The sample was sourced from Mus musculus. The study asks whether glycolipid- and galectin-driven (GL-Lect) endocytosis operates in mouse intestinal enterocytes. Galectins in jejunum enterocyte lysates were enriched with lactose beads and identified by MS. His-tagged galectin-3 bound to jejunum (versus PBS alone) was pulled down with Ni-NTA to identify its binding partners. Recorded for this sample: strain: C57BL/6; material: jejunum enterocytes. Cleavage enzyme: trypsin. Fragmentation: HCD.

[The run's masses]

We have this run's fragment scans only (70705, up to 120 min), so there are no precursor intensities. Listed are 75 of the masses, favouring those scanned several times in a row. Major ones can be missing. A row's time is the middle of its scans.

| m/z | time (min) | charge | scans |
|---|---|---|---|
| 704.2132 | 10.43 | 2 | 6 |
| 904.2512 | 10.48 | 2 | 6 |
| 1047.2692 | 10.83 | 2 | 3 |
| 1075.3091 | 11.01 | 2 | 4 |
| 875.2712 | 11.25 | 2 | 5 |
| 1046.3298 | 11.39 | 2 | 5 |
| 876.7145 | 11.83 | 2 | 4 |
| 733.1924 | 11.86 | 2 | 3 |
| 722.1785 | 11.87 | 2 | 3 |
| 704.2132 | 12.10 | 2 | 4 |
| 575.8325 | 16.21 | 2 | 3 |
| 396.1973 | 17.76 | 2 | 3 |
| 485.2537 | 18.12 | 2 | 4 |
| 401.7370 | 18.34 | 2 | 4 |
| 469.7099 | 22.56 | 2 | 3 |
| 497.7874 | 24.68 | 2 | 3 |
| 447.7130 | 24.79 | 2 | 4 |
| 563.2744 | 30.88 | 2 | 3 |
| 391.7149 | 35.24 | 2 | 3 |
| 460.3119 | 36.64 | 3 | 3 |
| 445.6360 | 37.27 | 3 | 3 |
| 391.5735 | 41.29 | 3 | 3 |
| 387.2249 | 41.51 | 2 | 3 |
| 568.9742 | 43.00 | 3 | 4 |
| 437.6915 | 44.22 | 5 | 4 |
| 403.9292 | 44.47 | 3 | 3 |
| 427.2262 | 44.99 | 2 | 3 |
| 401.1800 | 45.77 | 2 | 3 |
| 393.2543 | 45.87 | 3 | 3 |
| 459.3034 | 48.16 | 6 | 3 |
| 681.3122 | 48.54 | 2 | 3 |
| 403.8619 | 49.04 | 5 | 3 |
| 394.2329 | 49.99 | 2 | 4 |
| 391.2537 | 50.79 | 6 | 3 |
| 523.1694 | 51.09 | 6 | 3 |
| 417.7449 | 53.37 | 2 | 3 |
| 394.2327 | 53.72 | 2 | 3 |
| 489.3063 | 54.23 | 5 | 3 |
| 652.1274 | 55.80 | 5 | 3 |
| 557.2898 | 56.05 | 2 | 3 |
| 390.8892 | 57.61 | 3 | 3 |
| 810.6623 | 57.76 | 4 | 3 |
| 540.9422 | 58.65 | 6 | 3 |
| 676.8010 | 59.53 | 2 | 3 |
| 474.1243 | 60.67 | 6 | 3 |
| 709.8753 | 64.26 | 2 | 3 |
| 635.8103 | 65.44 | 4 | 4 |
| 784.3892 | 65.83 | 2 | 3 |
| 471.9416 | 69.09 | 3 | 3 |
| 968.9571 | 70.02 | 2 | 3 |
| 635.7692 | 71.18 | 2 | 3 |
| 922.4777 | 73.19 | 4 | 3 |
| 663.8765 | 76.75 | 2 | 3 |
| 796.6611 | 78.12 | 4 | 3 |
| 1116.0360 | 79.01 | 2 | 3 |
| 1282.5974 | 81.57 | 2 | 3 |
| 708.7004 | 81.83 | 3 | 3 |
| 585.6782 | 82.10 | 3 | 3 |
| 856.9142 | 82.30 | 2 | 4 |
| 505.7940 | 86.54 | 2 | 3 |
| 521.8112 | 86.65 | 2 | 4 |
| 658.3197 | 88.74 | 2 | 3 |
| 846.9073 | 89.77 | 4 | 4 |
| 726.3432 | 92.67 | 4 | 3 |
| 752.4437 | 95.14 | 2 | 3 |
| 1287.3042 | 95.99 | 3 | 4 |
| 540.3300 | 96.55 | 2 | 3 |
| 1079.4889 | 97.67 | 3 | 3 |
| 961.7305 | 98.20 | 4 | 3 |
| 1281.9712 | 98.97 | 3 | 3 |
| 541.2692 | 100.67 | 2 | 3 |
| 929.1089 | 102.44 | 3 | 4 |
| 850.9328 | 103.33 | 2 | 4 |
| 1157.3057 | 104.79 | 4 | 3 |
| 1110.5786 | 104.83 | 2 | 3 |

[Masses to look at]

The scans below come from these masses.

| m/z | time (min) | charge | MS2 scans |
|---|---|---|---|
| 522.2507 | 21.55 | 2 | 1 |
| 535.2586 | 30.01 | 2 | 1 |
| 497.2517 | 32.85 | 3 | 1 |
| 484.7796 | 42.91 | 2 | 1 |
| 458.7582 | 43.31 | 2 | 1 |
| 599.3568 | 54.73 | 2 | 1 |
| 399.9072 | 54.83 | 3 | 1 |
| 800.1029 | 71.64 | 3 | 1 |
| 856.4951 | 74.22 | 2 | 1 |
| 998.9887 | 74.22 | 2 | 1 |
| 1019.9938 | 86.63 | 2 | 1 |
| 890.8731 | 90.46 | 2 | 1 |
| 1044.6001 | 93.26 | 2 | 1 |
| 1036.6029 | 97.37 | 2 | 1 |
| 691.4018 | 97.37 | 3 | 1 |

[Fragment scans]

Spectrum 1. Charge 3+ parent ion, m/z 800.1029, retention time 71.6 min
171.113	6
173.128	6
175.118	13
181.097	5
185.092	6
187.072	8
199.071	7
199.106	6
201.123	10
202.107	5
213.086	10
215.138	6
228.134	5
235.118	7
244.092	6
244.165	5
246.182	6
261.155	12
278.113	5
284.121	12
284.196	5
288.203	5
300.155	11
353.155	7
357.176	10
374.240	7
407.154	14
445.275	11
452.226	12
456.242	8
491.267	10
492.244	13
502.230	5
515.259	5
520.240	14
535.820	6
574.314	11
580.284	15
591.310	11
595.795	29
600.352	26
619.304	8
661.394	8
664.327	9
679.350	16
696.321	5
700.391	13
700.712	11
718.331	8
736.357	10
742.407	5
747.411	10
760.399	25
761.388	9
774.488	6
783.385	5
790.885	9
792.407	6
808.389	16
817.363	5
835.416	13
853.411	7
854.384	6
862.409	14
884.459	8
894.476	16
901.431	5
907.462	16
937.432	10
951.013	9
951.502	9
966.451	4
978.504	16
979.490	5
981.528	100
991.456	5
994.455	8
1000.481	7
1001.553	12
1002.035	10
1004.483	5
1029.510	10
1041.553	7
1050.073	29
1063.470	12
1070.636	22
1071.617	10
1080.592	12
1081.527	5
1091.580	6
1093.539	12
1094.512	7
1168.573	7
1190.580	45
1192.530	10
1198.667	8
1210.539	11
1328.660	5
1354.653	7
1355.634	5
Peptide: ADLPTLGFTHFQPAQLTTVGKR
Confidence in the match: very likely, 90%
Peaks accounted for:
| m/z | ion |
|---|---|
| 175.118 | y1 |
| 187.072 | b2 |
| 300.155 | b3 |
| 535.820 | y10 2+ |
| 661.394 | y6 |
| 774.488 | y7 |
| 894.476 | y16 2+ |
| 951.013 | y17 2+ |
| 1001.553 | y18 2+ |
| 1041.553 | y19-NH3 2+ |
| 1050.073 | y19 2+ |
| 1070.636 | y10 |
| 1198.667 | y11 |
| 1328.660 | b12 |
Further peaks fit a co-eluting peptide: SQHVQVEEGSEPDAFWEALGGK (3+), giving y3 261.155, b3 353.155, y4 374.240, y5 445.275, b4 452.226, b5 580.284, b6 679.350, y7 760.399, b7 808.389, y8 907.462, b8 937.432, y9 978.504, b9 994.455, y11 1190.580, b11 1210.539

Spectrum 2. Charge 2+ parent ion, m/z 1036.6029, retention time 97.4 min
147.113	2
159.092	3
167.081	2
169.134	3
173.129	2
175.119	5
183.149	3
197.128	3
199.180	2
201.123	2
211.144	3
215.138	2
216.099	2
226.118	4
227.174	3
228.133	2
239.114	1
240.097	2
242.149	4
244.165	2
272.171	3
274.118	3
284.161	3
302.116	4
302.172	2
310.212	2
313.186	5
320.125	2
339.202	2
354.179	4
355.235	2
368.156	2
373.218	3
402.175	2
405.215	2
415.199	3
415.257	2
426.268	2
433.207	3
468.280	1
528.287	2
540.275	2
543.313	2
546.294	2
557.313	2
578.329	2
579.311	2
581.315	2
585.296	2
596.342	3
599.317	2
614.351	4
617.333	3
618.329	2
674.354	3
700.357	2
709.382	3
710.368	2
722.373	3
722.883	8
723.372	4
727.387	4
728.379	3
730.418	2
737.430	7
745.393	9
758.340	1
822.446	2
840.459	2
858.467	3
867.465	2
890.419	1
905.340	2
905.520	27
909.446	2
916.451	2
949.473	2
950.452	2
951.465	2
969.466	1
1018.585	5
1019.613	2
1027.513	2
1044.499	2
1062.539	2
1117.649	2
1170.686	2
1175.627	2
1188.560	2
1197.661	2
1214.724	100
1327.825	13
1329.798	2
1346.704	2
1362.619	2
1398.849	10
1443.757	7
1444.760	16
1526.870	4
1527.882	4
Peptide: MSTLLQALPVLPAPPAVTPR
Confidence in the match: near certain, 99%
Peaks accounted for:
| m/z | ion |
|---|---|
| 169.134 | int(PV-CO) |
| 173.129 | int(VT-CO) |
| 175.119 | y1 |
| 183.149 | int(LP-CO) |
| 197.128 | int(PV) |
| 199.180 | int(LL-CO) |
| 201.123 | int(VT) |
| 211.144 | int(LP) |
| 215.138 | int(TL) |
| 227.174 | int(LL) |
| 242.149 | int(LQ) |
| 272.171 | y2 |
| 284.161 | int(STL-H2O) |
| 302.116 | b3-H2O |
| 302.172 | int(STL) |
| 310.212 | int(LPV) |
| 313.186 | int(LQA) |
| 320.125 | b3 |
| 355.235 | int(LLQ) |
| 373.218 | y3 |
| 405.215 | a4 |
| 415.199 | b4-H2O |
| 415.257 | int(STLL) |
| 426.268 | int(LLQA) |
| 433.207 | b4 |
| 528.287 | b5-H2O |
| 546.294 | b5 |
| 674.354 | b6 |
| 727.387 | b7-H2O |
| 737.430 | y7 |
| 745.393 | b7 |
| 840.459 | b8-H2O |
| 858.467 | b8 |
| 905.520 | y9 |
| 1018.585 | y10 |
| 1214.724 | y12 |
| 1327.825 | y13 |
| 1398.849 | y14 |

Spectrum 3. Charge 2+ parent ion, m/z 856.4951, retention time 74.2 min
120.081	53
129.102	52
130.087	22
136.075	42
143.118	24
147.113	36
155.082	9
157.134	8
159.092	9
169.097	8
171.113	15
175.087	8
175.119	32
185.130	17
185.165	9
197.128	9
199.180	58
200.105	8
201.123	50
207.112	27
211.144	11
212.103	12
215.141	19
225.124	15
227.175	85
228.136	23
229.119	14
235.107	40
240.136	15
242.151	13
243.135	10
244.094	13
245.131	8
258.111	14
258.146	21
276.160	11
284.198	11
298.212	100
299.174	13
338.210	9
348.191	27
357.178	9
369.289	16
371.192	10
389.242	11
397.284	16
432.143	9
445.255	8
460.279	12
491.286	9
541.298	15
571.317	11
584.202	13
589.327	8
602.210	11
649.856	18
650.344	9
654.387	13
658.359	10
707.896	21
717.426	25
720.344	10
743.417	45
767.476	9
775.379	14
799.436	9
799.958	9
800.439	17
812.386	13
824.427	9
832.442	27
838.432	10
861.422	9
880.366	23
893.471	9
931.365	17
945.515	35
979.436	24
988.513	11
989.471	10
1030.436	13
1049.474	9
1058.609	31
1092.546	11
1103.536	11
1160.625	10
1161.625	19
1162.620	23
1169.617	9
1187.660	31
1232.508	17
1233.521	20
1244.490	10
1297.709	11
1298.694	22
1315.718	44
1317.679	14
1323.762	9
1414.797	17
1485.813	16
Peptide: LLAVQELLDKEALEK
Confidence in the match: near certain, 99%
Peaks accounted for:
| m/z | ion |
|---|---|
| 129.102 | y1-H2O |
| 130.087 | y1-NH3 |
| 143.118 | int(AV-CO) |
| 147.113 | y1 |
| 157.134 | int(LA-CO) |
| 171.113 | int(AV) |
| 185.130 | int(LA) |
| 199.180 | a2 |
| 201.123 | int(LD-CO) |
| 215.141 | int(EL-CO) |
| 225.124 | int(EL-H2O) |
| 227.175 | b2 |
| 228.136 | int(VQ) |
| 229.119 | int(LD) |
| 243.135 | int(EL) |
| 258.111 | int(QE) |
| 258.146 | y2-H2O |
| 276.160 | y2 |
| 284.198 | int(LAV) |
| 298.212 | b3 |
| 299.174 | int(AVQ) |
| 357.178 | int(VQE) |
| 369.289 | a4 |
| 371.192 | int(QEL) |
| 389.242 | y3 |
| 397.284 | b4 |
| 460.279 | y4 |
| 571.317 | y5-H2O |
| 589.327 | y5 |
| 649.856 | y11-NH3 2+ |
| 654.387 | b6 |
| 658.359 | y11 2+ |
| 707.896 | y12 2+ |
| 717.426 | y6 |
| 743.417 | y13 2+ |
| 767.476 | b7 |
| 799.958 | y14 2+ |
| 832.442 | y7 |
| 945.515 | y8 |
| 1058.609 | y9 |
| 1187.660 | y10 |
| 1297.709 | y11-H2O |
| 1298.694 | y11-NH3 |
| 1315.718 | y11 |
| 1323.762 | b12 |
| 1414.797 | y12 |
| 1485.813 | y13 |

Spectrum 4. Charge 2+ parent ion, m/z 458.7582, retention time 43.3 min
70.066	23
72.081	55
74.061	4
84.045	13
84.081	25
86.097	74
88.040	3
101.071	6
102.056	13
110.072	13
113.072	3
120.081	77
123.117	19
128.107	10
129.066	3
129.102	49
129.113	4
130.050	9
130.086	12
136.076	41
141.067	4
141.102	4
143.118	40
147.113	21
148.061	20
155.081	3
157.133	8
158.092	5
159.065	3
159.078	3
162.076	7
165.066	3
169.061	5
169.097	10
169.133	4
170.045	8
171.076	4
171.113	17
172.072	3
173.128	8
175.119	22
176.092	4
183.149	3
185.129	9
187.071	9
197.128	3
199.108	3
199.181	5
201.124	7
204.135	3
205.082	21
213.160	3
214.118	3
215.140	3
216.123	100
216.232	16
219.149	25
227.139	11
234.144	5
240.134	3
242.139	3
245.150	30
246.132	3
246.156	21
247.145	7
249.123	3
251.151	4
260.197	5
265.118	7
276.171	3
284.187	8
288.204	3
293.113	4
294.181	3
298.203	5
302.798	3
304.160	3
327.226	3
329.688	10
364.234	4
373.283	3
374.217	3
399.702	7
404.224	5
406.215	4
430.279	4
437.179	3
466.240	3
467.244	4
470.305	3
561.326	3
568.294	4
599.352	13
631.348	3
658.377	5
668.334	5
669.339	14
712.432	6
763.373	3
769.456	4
Peptide: TRIVELGE
Confidence in the match: very likely, 95%
Peaks accounted for:
| m/z | ion |
|---|---|
| 72.081 | immonium V |
| 74.061 | a1 |
| 84.045 | immonium E-H2O |
| 86.097 | immonium L/I |
| 102.056 | immonium E |
| 129.113 | immonium R |
| 130.050 | y1-H2O |
| 148.061 | y1 |
| 187.071 | y2-H2O |
| 205.082 | y2 |
| 470.305 | b4 |
| 599.352 | b5 |
| 712.432 | b6 |
| 769.456 | b7 |

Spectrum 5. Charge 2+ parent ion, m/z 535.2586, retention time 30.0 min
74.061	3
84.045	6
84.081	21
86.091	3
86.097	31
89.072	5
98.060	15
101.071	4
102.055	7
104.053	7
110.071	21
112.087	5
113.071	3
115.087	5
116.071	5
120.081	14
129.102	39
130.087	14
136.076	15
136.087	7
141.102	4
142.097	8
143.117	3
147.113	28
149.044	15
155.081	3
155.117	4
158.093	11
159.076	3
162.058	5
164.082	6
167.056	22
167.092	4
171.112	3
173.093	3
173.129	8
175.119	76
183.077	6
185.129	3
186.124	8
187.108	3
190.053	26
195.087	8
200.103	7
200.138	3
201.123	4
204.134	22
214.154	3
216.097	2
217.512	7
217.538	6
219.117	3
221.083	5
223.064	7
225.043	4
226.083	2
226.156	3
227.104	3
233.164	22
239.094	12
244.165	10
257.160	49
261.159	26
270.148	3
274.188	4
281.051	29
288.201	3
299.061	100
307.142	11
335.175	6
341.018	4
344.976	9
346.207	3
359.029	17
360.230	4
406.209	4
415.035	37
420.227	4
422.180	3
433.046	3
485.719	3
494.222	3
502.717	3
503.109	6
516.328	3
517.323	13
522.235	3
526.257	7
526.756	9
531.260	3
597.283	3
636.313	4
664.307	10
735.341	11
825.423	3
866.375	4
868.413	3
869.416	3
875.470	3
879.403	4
Peptide: (+26)-HGSNLEAMGK
Confidence in the match: toss-up, 55%
Peaks accounted for:
| m/z | ion |
|---|---|
| 84.045 | immonium E-H2O |
| 84.081 | immonium K-NH3 |
| 86.097 | immonium L/I |
| 102.055 | immonium E |
| 104.053 | immonium M |
| 110.071 | immonium H |
| 129.102 | y1-H2O |
| 130.087 | y1-NH3 |
| 136.087 | a1 |
| 147.113 | y1 |
| 164.082 | b1 |
| 186.124 | y2-H2O |
| 187.108 | y2-NH3 |
| 204.134 | y2 |
| 335.175 | y3 |
| 406.209 | y4 |
| 422.180 | b4 |
| 526.257 | p-H2O 2+ |
| 636.313 | a6 |
| 664.307 | b6 |
| 735.341 | b7 |
| 866.375 | b8 |

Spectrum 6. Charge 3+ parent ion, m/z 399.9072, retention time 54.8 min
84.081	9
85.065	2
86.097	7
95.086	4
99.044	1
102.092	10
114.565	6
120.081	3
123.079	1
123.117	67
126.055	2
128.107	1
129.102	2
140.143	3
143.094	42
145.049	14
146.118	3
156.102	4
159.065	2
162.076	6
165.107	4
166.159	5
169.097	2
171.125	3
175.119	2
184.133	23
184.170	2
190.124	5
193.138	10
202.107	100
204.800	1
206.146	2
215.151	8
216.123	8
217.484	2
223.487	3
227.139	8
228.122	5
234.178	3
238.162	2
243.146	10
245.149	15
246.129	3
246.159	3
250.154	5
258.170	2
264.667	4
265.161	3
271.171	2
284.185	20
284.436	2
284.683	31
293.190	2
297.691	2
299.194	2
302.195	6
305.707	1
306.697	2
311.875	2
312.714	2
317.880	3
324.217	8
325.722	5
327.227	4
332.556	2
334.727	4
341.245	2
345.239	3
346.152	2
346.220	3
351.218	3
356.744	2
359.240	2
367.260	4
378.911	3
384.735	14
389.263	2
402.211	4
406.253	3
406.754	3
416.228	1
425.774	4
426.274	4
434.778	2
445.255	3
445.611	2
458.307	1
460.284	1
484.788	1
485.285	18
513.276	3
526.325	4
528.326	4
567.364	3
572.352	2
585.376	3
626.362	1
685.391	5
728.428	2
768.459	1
Peptide: RQDLLNVLAR
Confidence in the match: very likely, 90%
Peaks accounted for:
| m/z | ion |
|---|---|
| 86.097 | immonium L/I |
| 175.119 | y1 |
| 246.159 | y2 |
| 359.240 | y3 |
| 458.307 | y4 |
| 485.285 | a4 |
| 513.276 | b4 |
| 572.352 | y5 |
| 626.362 | b5 |

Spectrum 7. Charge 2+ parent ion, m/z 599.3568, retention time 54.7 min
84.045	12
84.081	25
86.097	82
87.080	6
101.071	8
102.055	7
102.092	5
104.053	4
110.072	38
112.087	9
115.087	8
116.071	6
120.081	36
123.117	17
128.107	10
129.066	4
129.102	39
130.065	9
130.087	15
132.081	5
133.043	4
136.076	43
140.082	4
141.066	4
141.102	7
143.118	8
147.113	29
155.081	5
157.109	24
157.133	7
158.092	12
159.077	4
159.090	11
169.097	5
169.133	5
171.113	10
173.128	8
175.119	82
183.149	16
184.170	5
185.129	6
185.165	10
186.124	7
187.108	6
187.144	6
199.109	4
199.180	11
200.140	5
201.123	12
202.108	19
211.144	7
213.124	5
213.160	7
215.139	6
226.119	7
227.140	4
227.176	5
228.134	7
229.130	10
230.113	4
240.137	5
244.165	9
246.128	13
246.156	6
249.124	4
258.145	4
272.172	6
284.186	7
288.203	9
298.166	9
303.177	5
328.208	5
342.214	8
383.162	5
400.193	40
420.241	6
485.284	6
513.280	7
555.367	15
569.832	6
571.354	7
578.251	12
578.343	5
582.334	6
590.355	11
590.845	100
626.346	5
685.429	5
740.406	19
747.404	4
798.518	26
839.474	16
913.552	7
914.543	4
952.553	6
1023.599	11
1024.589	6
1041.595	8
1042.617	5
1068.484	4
Same neutral mass as scan 6, at another charge and at about the same time. Recurring here: that scan's b4, y1 and y2.
Peptide: RQDLLNVLAR
Confidence in the match: near certain, 99%
Peaks accounted for:
| m/z | ion |
|---|---|
| 84.045 | immonium Q-NH3 |
| 86.097 | immonium L/I |
| 101.071 | immonium Q |
| 112.087 | immonium R-NH3 |
| 157.109 | y1-H2O |
| 158.092 | y1-NH3 |
| 175.119 | y1 |
| 229.130 | y2-NH3 |
| 246.156 | y2 |
| 342.214 | y3-NH3 |
| 383.162 | b3-NH3 |
| 400.193 | b3 |
| 420.241 | b7 2+ |
| 485.284 | a4 |
| 513.280 | b4 |
| 590.355 | p-H2O 2+ |
| 590.845 | p-NH3 2+ |
| 685.429 | y6 |
| 740.406 | b6 |
| 798.518 | y7 |
| 839.474 | b7 |
| 913.552 | y8 |
| 952.553 | b8 |
| 1023.599 | b9 |
| 1024.589 | y9-NH3 |
| 1041.595 | y9 |

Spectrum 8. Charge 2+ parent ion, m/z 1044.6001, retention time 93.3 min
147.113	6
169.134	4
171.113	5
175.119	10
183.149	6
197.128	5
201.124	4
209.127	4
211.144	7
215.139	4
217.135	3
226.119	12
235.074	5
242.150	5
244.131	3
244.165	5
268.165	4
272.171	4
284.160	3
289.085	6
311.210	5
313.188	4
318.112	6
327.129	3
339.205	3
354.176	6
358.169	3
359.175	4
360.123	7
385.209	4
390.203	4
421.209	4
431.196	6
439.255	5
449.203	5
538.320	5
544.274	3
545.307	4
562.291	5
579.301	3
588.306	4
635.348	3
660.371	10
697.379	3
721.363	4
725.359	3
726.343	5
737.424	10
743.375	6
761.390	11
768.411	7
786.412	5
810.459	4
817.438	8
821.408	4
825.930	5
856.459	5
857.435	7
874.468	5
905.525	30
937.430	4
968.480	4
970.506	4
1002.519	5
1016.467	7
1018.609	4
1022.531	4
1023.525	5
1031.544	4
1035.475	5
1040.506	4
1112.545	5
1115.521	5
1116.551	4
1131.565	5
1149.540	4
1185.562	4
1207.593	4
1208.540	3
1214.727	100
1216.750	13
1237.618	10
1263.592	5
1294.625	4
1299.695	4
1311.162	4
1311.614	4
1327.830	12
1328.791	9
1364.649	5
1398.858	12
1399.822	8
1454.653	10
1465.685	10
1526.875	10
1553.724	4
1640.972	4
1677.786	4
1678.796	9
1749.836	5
Against scan 2, the neutral mass is about 15.99 Da heavier. Shared peaks include that scan's y1, y2, y7, y9, y12, y13 and y14. Shifted by that mass: scan 2's b4 to 449.203, b5 to 562.291, b7 to 761.390, b8 to 874.468.
Peptide: M(ox)STLLQALPVLPAPPAVTPR
Confidence in the match: near certain, 99%
Peaks accounted for:
| m/z | ion |
|---|---|
| 175.119 | y1 |
| 235.074 | b2 |
| 268.165 | int(PAV) |
| 272.171 | y2 |
| 313.188 | int(LQA) |
| 318.112 | b3-H2O |
| 385.209 | b4-CH4SO |
| 421.209 | a4 |
| 431.196 | b4-H2O |
| 449.203 | b4 |
| 544.274 | b5-H2O |
| 562.291 | b5 |
| 737.424 | y7 |
| 743.375 | b7-H2O |
| 761.390 | b7 |
| 856.459 | b8-H2O |
| 857.435 | b8-NH3 |
| 874.468 | b8 |
| 905.525 | y9 |
| 1018.609 | y10 |
| 1214.727 | y12 |
| 1327.830 | y13 |
| 1398.858 | y14 |
| 1526.875 | y15 |

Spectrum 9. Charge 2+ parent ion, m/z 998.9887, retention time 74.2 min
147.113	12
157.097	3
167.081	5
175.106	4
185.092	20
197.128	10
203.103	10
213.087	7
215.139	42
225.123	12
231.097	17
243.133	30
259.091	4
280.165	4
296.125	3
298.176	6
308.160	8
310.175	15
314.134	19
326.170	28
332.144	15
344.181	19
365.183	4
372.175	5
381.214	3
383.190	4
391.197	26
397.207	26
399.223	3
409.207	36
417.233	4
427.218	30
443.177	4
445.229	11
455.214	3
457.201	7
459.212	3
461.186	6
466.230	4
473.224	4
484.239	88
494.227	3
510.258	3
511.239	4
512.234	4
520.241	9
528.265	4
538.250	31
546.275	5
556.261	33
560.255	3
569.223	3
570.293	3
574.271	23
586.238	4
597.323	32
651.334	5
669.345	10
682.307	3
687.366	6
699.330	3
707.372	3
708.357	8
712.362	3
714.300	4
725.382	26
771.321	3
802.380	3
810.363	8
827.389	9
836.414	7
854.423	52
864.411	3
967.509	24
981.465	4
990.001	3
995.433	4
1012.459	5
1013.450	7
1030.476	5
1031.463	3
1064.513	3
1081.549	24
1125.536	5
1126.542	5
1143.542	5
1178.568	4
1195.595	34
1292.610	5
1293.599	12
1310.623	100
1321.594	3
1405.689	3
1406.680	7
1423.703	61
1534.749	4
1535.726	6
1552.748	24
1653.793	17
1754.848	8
Peptide: ELTTEIDNNIEQISSYK
Confidence in the match: near certain, 99%
Peaks accounted for:
| m/z | ion |
|---|---|
| 147.113 | y1 |
| 175.106 | int(TT-CO) |
| 185.092 | int(TT-H2O) |
| 203.103 | int(TT) |
| 213.087 | int(TE-H2O) |
| 215.139 | a2 |
| 225.123 | b2-H2O |
| 231.097 | int(TE) |
| 243.133 | b2 |
| 310.175 | y2 |
| 314.134 | int(TTE-H2O) |
| 326.170 | b3-H2O |
| 332.144 | int(TTE) |
| 344.181 | b3 |
| 397.207 | y3 |
| 417.233 | a4 |
| 427.218 | b4-H2O |
| 445.229 | b4 |
| 457.201 | int(IDNN) |
| 466.230 | y4-H2O |
| 484.239 | y4 |
| 546.275 | a5 |
| 556.261 | b5-H2O |
| 574.271 | b5 |
| 597.323 | y5 |
| 669.345 | b6-H2O |
| 707.372 | y6-H2O |
| 708.357 | y6-NH3 |
| 712.362 | y12 2+ |
| 725.382 | y6 |
| 802.380 | b7 |
| 836.414 | y7-H2O |
| 854.423 | y7 |
| 967.509 | y8 |
| 1012.459 | b9-H2O |
| 1030.476 | b9 |
| 1081.549 | y9 |
| 1125.536 | b10-H2O |
| 1126.542 | b10-H2O 13C |
| 1143.542 | b10 |
| 1178.568 | y10-NH3 |
| 1195.595 | y10 |
| 1292.610 | y11-H2O |
| 1293.599 | y11-NH3 |
| 1310.623 | y11 |
| 1405.689 | y12-H2O |
| 1406.680 | y12-NH3 |
| 1423.703 | y12 |
| 1534.749 | y13-H2O |
| 1535.726 | y13-NH3 |
| 1552.748 | y13 |
| 1653.793 | y14 |
| 1754.848 | y15 |

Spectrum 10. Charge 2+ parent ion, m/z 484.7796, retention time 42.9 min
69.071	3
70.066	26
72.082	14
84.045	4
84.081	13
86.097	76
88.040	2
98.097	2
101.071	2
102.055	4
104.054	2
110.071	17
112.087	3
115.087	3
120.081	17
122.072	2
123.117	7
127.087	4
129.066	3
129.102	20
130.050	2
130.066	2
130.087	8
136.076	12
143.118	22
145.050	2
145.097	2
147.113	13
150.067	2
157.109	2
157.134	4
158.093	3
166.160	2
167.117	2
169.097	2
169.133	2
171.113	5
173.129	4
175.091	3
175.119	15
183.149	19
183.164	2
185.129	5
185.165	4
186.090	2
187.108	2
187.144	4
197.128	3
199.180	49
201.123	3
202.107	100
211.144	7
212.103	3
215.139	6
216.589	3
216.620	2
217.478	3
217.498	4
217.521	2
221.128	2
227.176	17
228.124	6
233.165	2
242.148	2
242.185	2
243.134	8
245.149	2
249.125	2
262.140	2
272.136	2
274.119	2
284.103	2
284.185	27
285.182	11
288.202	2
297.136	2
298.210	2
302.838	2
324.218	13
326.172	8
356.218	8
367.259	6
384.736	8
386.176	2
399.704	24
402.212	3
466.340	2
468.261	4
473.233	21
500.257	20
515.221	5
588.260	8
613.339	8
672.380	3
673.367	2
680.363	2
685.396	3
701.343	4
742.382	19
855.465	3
Peptide: IIELPNNR
Confidence in the match: very likely, 95%
Peaks accounted for:
| m/z | ion |
|---|---|
| 70.066 | immonium P |
| 84.045 | immonium E-H2O |
| 86.097 | immonium L/I |
| 102.055 | immonium E |
| 112.087 | immonium R-NH3 |
| 157.109 | y1-H2O |
| 158.093 | y1-NH3 |
| 175.119 | y1 |
| 199.180 | a2 |
| 227.176 | b2 |
| 272.136 | y2-NH3 |
| 356.218 | b3 |
| 386.176 | y3-NH3 |
| 500.257 | y4 |
| 613.339 | y5 |
| 742.382 | y6 |
| 855.465 | y7 |

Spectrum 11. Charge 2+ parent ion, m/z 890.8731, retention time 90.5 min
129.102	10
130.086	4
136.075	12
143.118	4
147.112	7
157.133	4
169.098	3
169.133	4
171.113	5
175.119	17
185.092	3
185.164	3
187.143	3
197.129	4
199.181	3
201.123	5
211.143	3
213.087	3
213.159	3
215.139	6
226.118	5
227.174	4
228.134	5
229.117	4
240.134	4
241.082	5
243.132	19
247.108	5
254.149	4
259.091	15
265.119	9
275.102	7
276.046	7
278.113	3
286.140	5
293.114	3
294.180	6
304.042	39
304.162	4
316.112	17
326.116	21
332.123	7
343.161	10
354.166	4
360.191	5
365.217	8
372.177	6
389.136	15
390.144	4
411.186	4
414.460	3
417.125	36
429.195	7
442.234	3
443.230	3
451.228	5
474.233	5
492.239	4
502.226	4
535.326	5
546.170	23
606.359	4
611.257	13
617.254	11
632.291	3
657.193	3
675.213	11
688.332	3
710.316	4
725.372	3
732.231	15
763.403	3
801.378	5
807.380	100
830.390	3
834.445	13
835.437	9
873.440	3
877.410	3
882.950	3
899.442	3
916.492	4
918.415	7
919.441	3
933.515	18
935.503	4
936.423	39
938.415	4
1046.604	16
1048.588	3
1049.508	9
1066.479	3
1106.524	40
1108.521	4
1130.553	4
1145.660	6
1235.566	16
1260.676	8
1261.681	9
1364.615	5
Peptide: C(pyrocam)C(cam)LEEGLEPVC(cam)FER
Confidence in the match: very likely, 90%
Peaks accounted for:
| m/z | ion |
|---|---|
| 143.118 | int(GL-CO) |
| 169.133 | int(PV-CO) |
| 171.113 | int(GL) |
| 175.119 | y1 |
| 197.129 | int(PV) |
| 215.139 | int(LE-CO) |
| 241.082 | int(EE-H2O) |
| 243.132 | int(LE) |
| 259.091 | int(EE) |
| 276.046 | a2 |
| 304.042 | b2 |
| 304.162 | y2 |
| 316.112 | int(EEG) |
| 354.166 | int(LEE-H2O) |
| 372.177 | int(LEE) |
| 389.136 | a3 |
| 417.125 | b3 |
| 429.195 | int(LEEG) |
| 451.228 | y3 |
| 546.170 | b4 |
| 611.257 | y4 |
| 657.193 | b5-H2O |
| 675.213 | b5 |
| 710.316 | y5 |
| 732.231 | b6 |
| 807.380 | y6 |
| 918.415 | y7-H2O |
| 936.423 | y7 |
| 1049.508 | y8 |
| 1106.524 | y9 |
| 1235.566 | y10 |
| 1364.615 | y11 |

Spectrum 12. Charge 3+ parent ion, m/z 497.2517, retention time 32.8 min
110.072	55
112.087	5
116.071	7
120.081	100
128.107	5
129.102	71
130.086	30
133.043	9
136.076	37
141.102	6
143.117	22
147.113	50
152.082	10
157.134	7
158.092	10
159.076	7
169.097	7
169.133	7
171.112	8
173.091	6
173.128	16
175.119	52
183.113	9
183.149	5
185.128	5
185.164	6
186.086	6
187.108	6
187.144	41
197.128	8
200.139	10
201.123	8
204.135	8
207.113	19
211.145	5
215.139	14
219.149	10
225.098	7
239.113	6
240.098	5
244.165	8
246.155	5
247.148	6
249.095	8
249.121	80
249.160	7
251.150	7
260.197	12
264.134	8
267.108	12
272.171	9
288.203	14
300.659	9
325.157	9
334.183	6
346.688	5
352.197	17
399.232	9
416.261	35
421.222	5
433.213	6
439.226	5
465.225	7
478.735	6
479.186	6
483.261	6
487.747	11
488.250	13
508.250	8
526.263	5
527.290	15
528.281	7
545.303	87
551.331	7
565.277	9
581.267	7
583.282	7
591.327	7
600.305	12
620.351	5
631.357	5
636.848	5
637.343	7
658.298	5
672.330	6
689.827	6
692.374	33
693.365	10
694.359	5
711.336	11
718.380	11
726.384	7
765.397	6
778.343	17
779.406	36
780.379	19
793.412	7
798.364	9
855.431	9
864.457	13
Peptide: TIHSSGQSFEQLR
Confidence in the match: near certain, 99%
Peaks accounted for:
| m/z | ion |
|---|---|
| 110.072 | immonium H |
| 112.087 | immonium R-NH3 |
| 120.081 | immonium F |
| 158.092 | y1-NH3 |
| 175.119 | y1 |
| 186.086 | int(GQ) |
| 187.144 | a2 |
| 197.128 | b2-H2O |
| 215.139 | b2 |
| 225.098 | int(HS) |
| 251.150 | int(IH) |
| 288.203 | y2 |
| 334.183 | b3-H2O |
| 346.688 | y5 2+ |
| 352.197 | b3 |
| 399.232 | y3-NH3 |
| 416.261 | y3 |
| 421.222 | b4-H2O |
| 439.226 | b4 |
| 508.250 | b5-H2O |
| 526.263 | b5 |
| 527.290 | y4-H2O |
| 528.281 | y4-NH3 |
| 545.303 | y4 |
| 565.277 | b6-H2O |
| 583.282 | b6 |
| 692.374 | y5 |
| 711.336 | b7 |
| 779.406 | y6 |
| 798.364 | b8 |

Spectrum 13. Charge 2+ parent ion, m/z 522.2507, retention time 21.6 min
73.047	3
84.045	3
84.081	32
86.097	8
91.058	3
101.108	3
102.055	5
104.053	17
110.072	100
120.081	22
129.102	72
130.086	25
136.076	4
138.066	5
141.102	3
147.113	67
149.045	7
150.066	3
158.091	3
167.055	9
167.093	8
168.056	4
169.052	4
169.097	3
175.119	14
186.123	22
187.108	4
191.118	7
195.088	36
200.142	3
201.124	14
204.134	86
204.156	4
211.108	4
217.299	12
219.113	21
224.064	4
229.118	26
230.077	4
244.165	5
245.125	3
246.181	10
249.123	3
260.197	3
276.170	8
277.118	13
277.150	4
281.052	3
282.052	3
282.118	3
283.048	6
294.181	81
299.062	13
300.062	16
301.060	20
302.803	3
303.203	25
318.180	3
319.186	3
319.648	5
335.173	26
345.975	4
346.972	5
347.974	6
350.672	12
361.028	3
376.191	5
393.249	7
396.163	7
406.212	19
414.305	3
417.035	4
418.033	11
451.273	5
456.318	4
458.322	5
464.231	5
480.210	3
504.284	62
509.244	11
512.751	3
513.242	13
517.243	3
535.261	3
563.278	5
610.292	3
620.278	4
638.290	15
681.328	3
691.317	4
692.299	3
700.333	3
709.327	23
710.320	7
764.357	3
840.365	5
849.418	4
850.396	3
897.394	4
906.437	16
Peptide: HGSNLEAMGK
Confidence in the match: near certain, 99%
Peaks accounted for:
| m/z | ion |
|---|---|
| 84.045 | immonium E-H2O |
| 84.081 | immonium K-NH3 |
| 86.097 | immonium L/I |
| 101.108 | immonium K |
| 102.055 | immonium E |
| 104.053 | immonium M |
| 110.072 | immonium H |
| 129.102 | y1-H2O |
| 130.086 | y1-NH3 |
| 147.113 | y1 |
| 167.093 | a2 |
| 186.123 | y2-H2O |
| 187.108 | y2-NH3 |
| 195.088 | b2 |
| 204.134 | y2 |
| 282.118 | b3 |
| 319.648 | b6 2+ |
| 335.173 | y3 |
| 396.163 | b4 |
| 406.212 | y4 |
| 509.244 | b5 |
| 513.242 | p-H2O 2+ |
| 517.243 | y5-H2O |
| 535.261 | y5 |
| 610.292 | a6 |
| 620.278 | b6-H2O |
| 638.290 | b6 |
| 681.328 | a7 |
| 691.317 | b7-H2O |
| 692.299 | b7-NH3 |
| 709.327 | b7 |
| 840.365 | b8 |
| 849.418 | y8 |
| 897.394 | b9 |
| 906.437 | y9 |

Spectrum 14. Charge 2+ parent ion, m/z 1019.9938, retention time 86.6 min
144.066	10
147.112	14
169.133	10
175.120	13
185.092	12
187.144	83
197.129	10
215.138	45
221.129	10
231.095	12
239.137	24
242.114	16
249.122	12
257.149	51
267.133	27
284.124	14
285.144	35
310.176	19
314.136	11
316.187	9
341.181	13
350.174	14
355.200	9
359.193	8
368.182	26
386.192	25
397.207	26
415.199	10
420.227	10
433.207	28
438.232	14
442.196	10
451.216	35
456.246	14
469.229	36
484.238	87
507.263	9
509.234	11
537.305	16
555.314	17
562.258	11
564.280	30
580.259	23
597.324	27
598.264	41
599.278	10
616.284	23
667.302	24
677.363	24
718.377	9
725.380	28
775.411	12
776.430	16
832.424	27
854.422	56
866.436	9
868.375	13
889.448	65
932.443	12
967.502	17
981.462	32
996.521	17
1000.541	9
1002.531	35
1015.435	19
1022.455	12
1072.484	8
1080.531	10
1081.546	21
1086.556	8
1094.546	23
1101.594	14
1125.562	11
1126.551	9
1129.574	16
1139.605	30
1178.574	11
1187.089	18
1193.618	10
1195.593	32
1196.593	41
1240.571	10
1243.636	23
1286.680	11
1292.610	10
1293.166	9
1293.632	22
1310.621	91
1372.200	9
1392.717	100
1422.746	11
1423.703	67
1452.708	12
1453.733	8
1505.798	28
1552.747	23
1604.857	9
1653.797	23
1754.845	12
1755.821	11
Compared with scan 9, the neutral mass is about 42.01 Da heavier. The peaks in common include scan 9's y8, y9, y10, y11, y12, y13, y14 and y15. Shifted by that mass: that scan's b2 to 285.144, b3 to 386.192, b5 to 616.284, b9 to 1072.484.
Peptide: (ac)-ELTTEIDNNIEQISSYK
Confidence in the match: likely, 80%
Peaks accounted for:
| m/z | ion |
|---|---|
| 144.066 | a1 |
| 147.112 | y1 |
| 257.149 | a2 |
| 267.133 | b2-H2O |
| 285.144 | b2 |
| 310.176 | y2 |
| 316.187 | int(LTT) |
| 368.182 | b3-H2O |
| 386.192 | b3 |
| 397.207 | y3 |
| 451.216 | int(ISSY) |
| 469.229 | b4-H2O |
| 484.238 | y4 |
| 597.324 | y5 |
| 598.264 | b5-H2O |
| 616.284 | b5 |
| 725.380 | y6 |
| 854.422 | y7 |
| 967.502 | y8 |
| 1072.484 | b9 |
| 1081.546 | y9 |
| 1178.574 | y10-NH3 |
| 1195.593 | y10 |
| 1196.593 | y10 13C |
| 1292.610 | y11-H2O |
| 1310.621 | y11 |
| 1423.703 | y12 |
| 1552.747 | y13 |
| 1653.797 | y14 |
| 1754.845 | y15 |

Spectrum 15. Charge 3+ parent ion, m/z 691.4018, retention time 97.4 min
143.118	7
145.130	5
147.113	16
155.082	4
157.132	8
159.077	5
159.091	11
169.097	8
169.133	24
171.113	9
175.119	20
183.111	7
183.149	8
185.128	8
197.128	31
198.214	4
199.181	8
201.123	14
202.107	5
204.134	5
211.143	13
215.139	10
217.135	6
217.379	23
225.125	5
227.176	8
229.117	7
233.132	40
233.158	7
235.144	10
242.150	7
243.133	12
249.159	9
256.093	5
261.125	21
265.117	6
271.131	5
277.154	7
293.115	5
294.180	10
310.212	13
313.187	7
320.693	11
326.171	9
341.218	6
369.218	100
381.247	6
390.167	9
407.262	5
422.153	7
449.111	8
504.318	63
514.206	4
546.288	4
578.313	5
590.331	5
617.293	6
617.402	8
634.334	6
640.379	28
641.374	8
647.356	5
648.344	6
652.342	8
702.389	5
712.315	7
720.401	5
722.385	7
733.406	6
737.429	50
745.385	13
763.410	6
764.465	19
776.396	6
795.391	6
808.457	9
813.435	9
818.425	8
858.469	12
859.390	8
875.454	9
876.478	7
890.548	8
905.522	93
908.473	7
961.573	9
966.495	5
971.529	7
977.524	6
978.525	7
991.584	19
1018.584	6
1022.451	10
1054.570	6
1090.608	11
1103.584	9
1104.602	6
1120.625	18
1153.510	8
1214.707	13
Same neutral mass as scan 2, in a different charge state and at about the same time. The peaks in common include scan 2's b5, b7, b8, y1, y7, y9 and y12.
Peptide: MSTLLQALPVLPAPPAVTPR
Confidence in the match: very likely, 90%
Peaks accounted for:
| m/z | ion |
|---|---|
| 175.119 | y1 |
| 310.212 | int(LPV) |
| 313.187 | int(LQA) |
| 320.693 | y6 2+ |
| 369.218 | y7 2+ |
| 381.247 | int(ALPV) |
| 407.262 | int(PVLP) |
| 546.288 | b5 |
| 640.379 | y6 |
| 720.401 | y7-NH3 |
| 737.429 | y7 |
| 745.385 | b7 |
| 808.457 | y8 |
| 858.469 | b8 |
| 905.522 | y9 |
| 1214.707 | y12 |

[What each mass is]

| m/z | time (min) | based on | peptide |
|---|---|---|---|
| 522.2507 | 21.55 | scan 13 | HGSNLEAMGK |
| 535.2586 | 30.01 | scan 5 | (+26)-HGSNLEAMGK (uncertain) |
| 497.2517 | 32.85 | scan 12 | TIHSSGQSFEQLR |
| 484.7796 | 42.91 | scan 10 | IIELPNNR |
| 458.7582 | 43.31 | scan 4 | TRIVELGE |
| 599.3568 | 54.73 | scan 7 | RQDLLNVLAR |
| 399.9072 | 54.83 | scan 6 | RQDLLNVLAR |
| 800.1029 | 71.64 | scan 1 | ADLPTLGFTHFQPAQLTTVGKR |
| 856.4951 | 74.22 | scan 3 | LLAVQELLDKEALEK |
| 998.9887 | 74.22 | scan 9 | ELTTEIDNNIEQISSYK |
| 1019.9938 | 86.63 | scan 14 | (ac)-ELTTEIDNNIEQISSYK (uncertain) |
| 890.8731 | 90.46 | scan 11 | C(pyrocam)C(cam)LEEGLEPVC(cam)FER |
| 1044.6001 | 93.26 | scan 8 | M(ox)STLLQALPVLPAPPAVTPR |
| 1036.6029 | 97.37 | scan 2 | MSTLLQALPVLPAPPAVTPR |
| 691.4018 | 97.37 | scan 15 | MSTLLQALPVLPAPPAVTPR |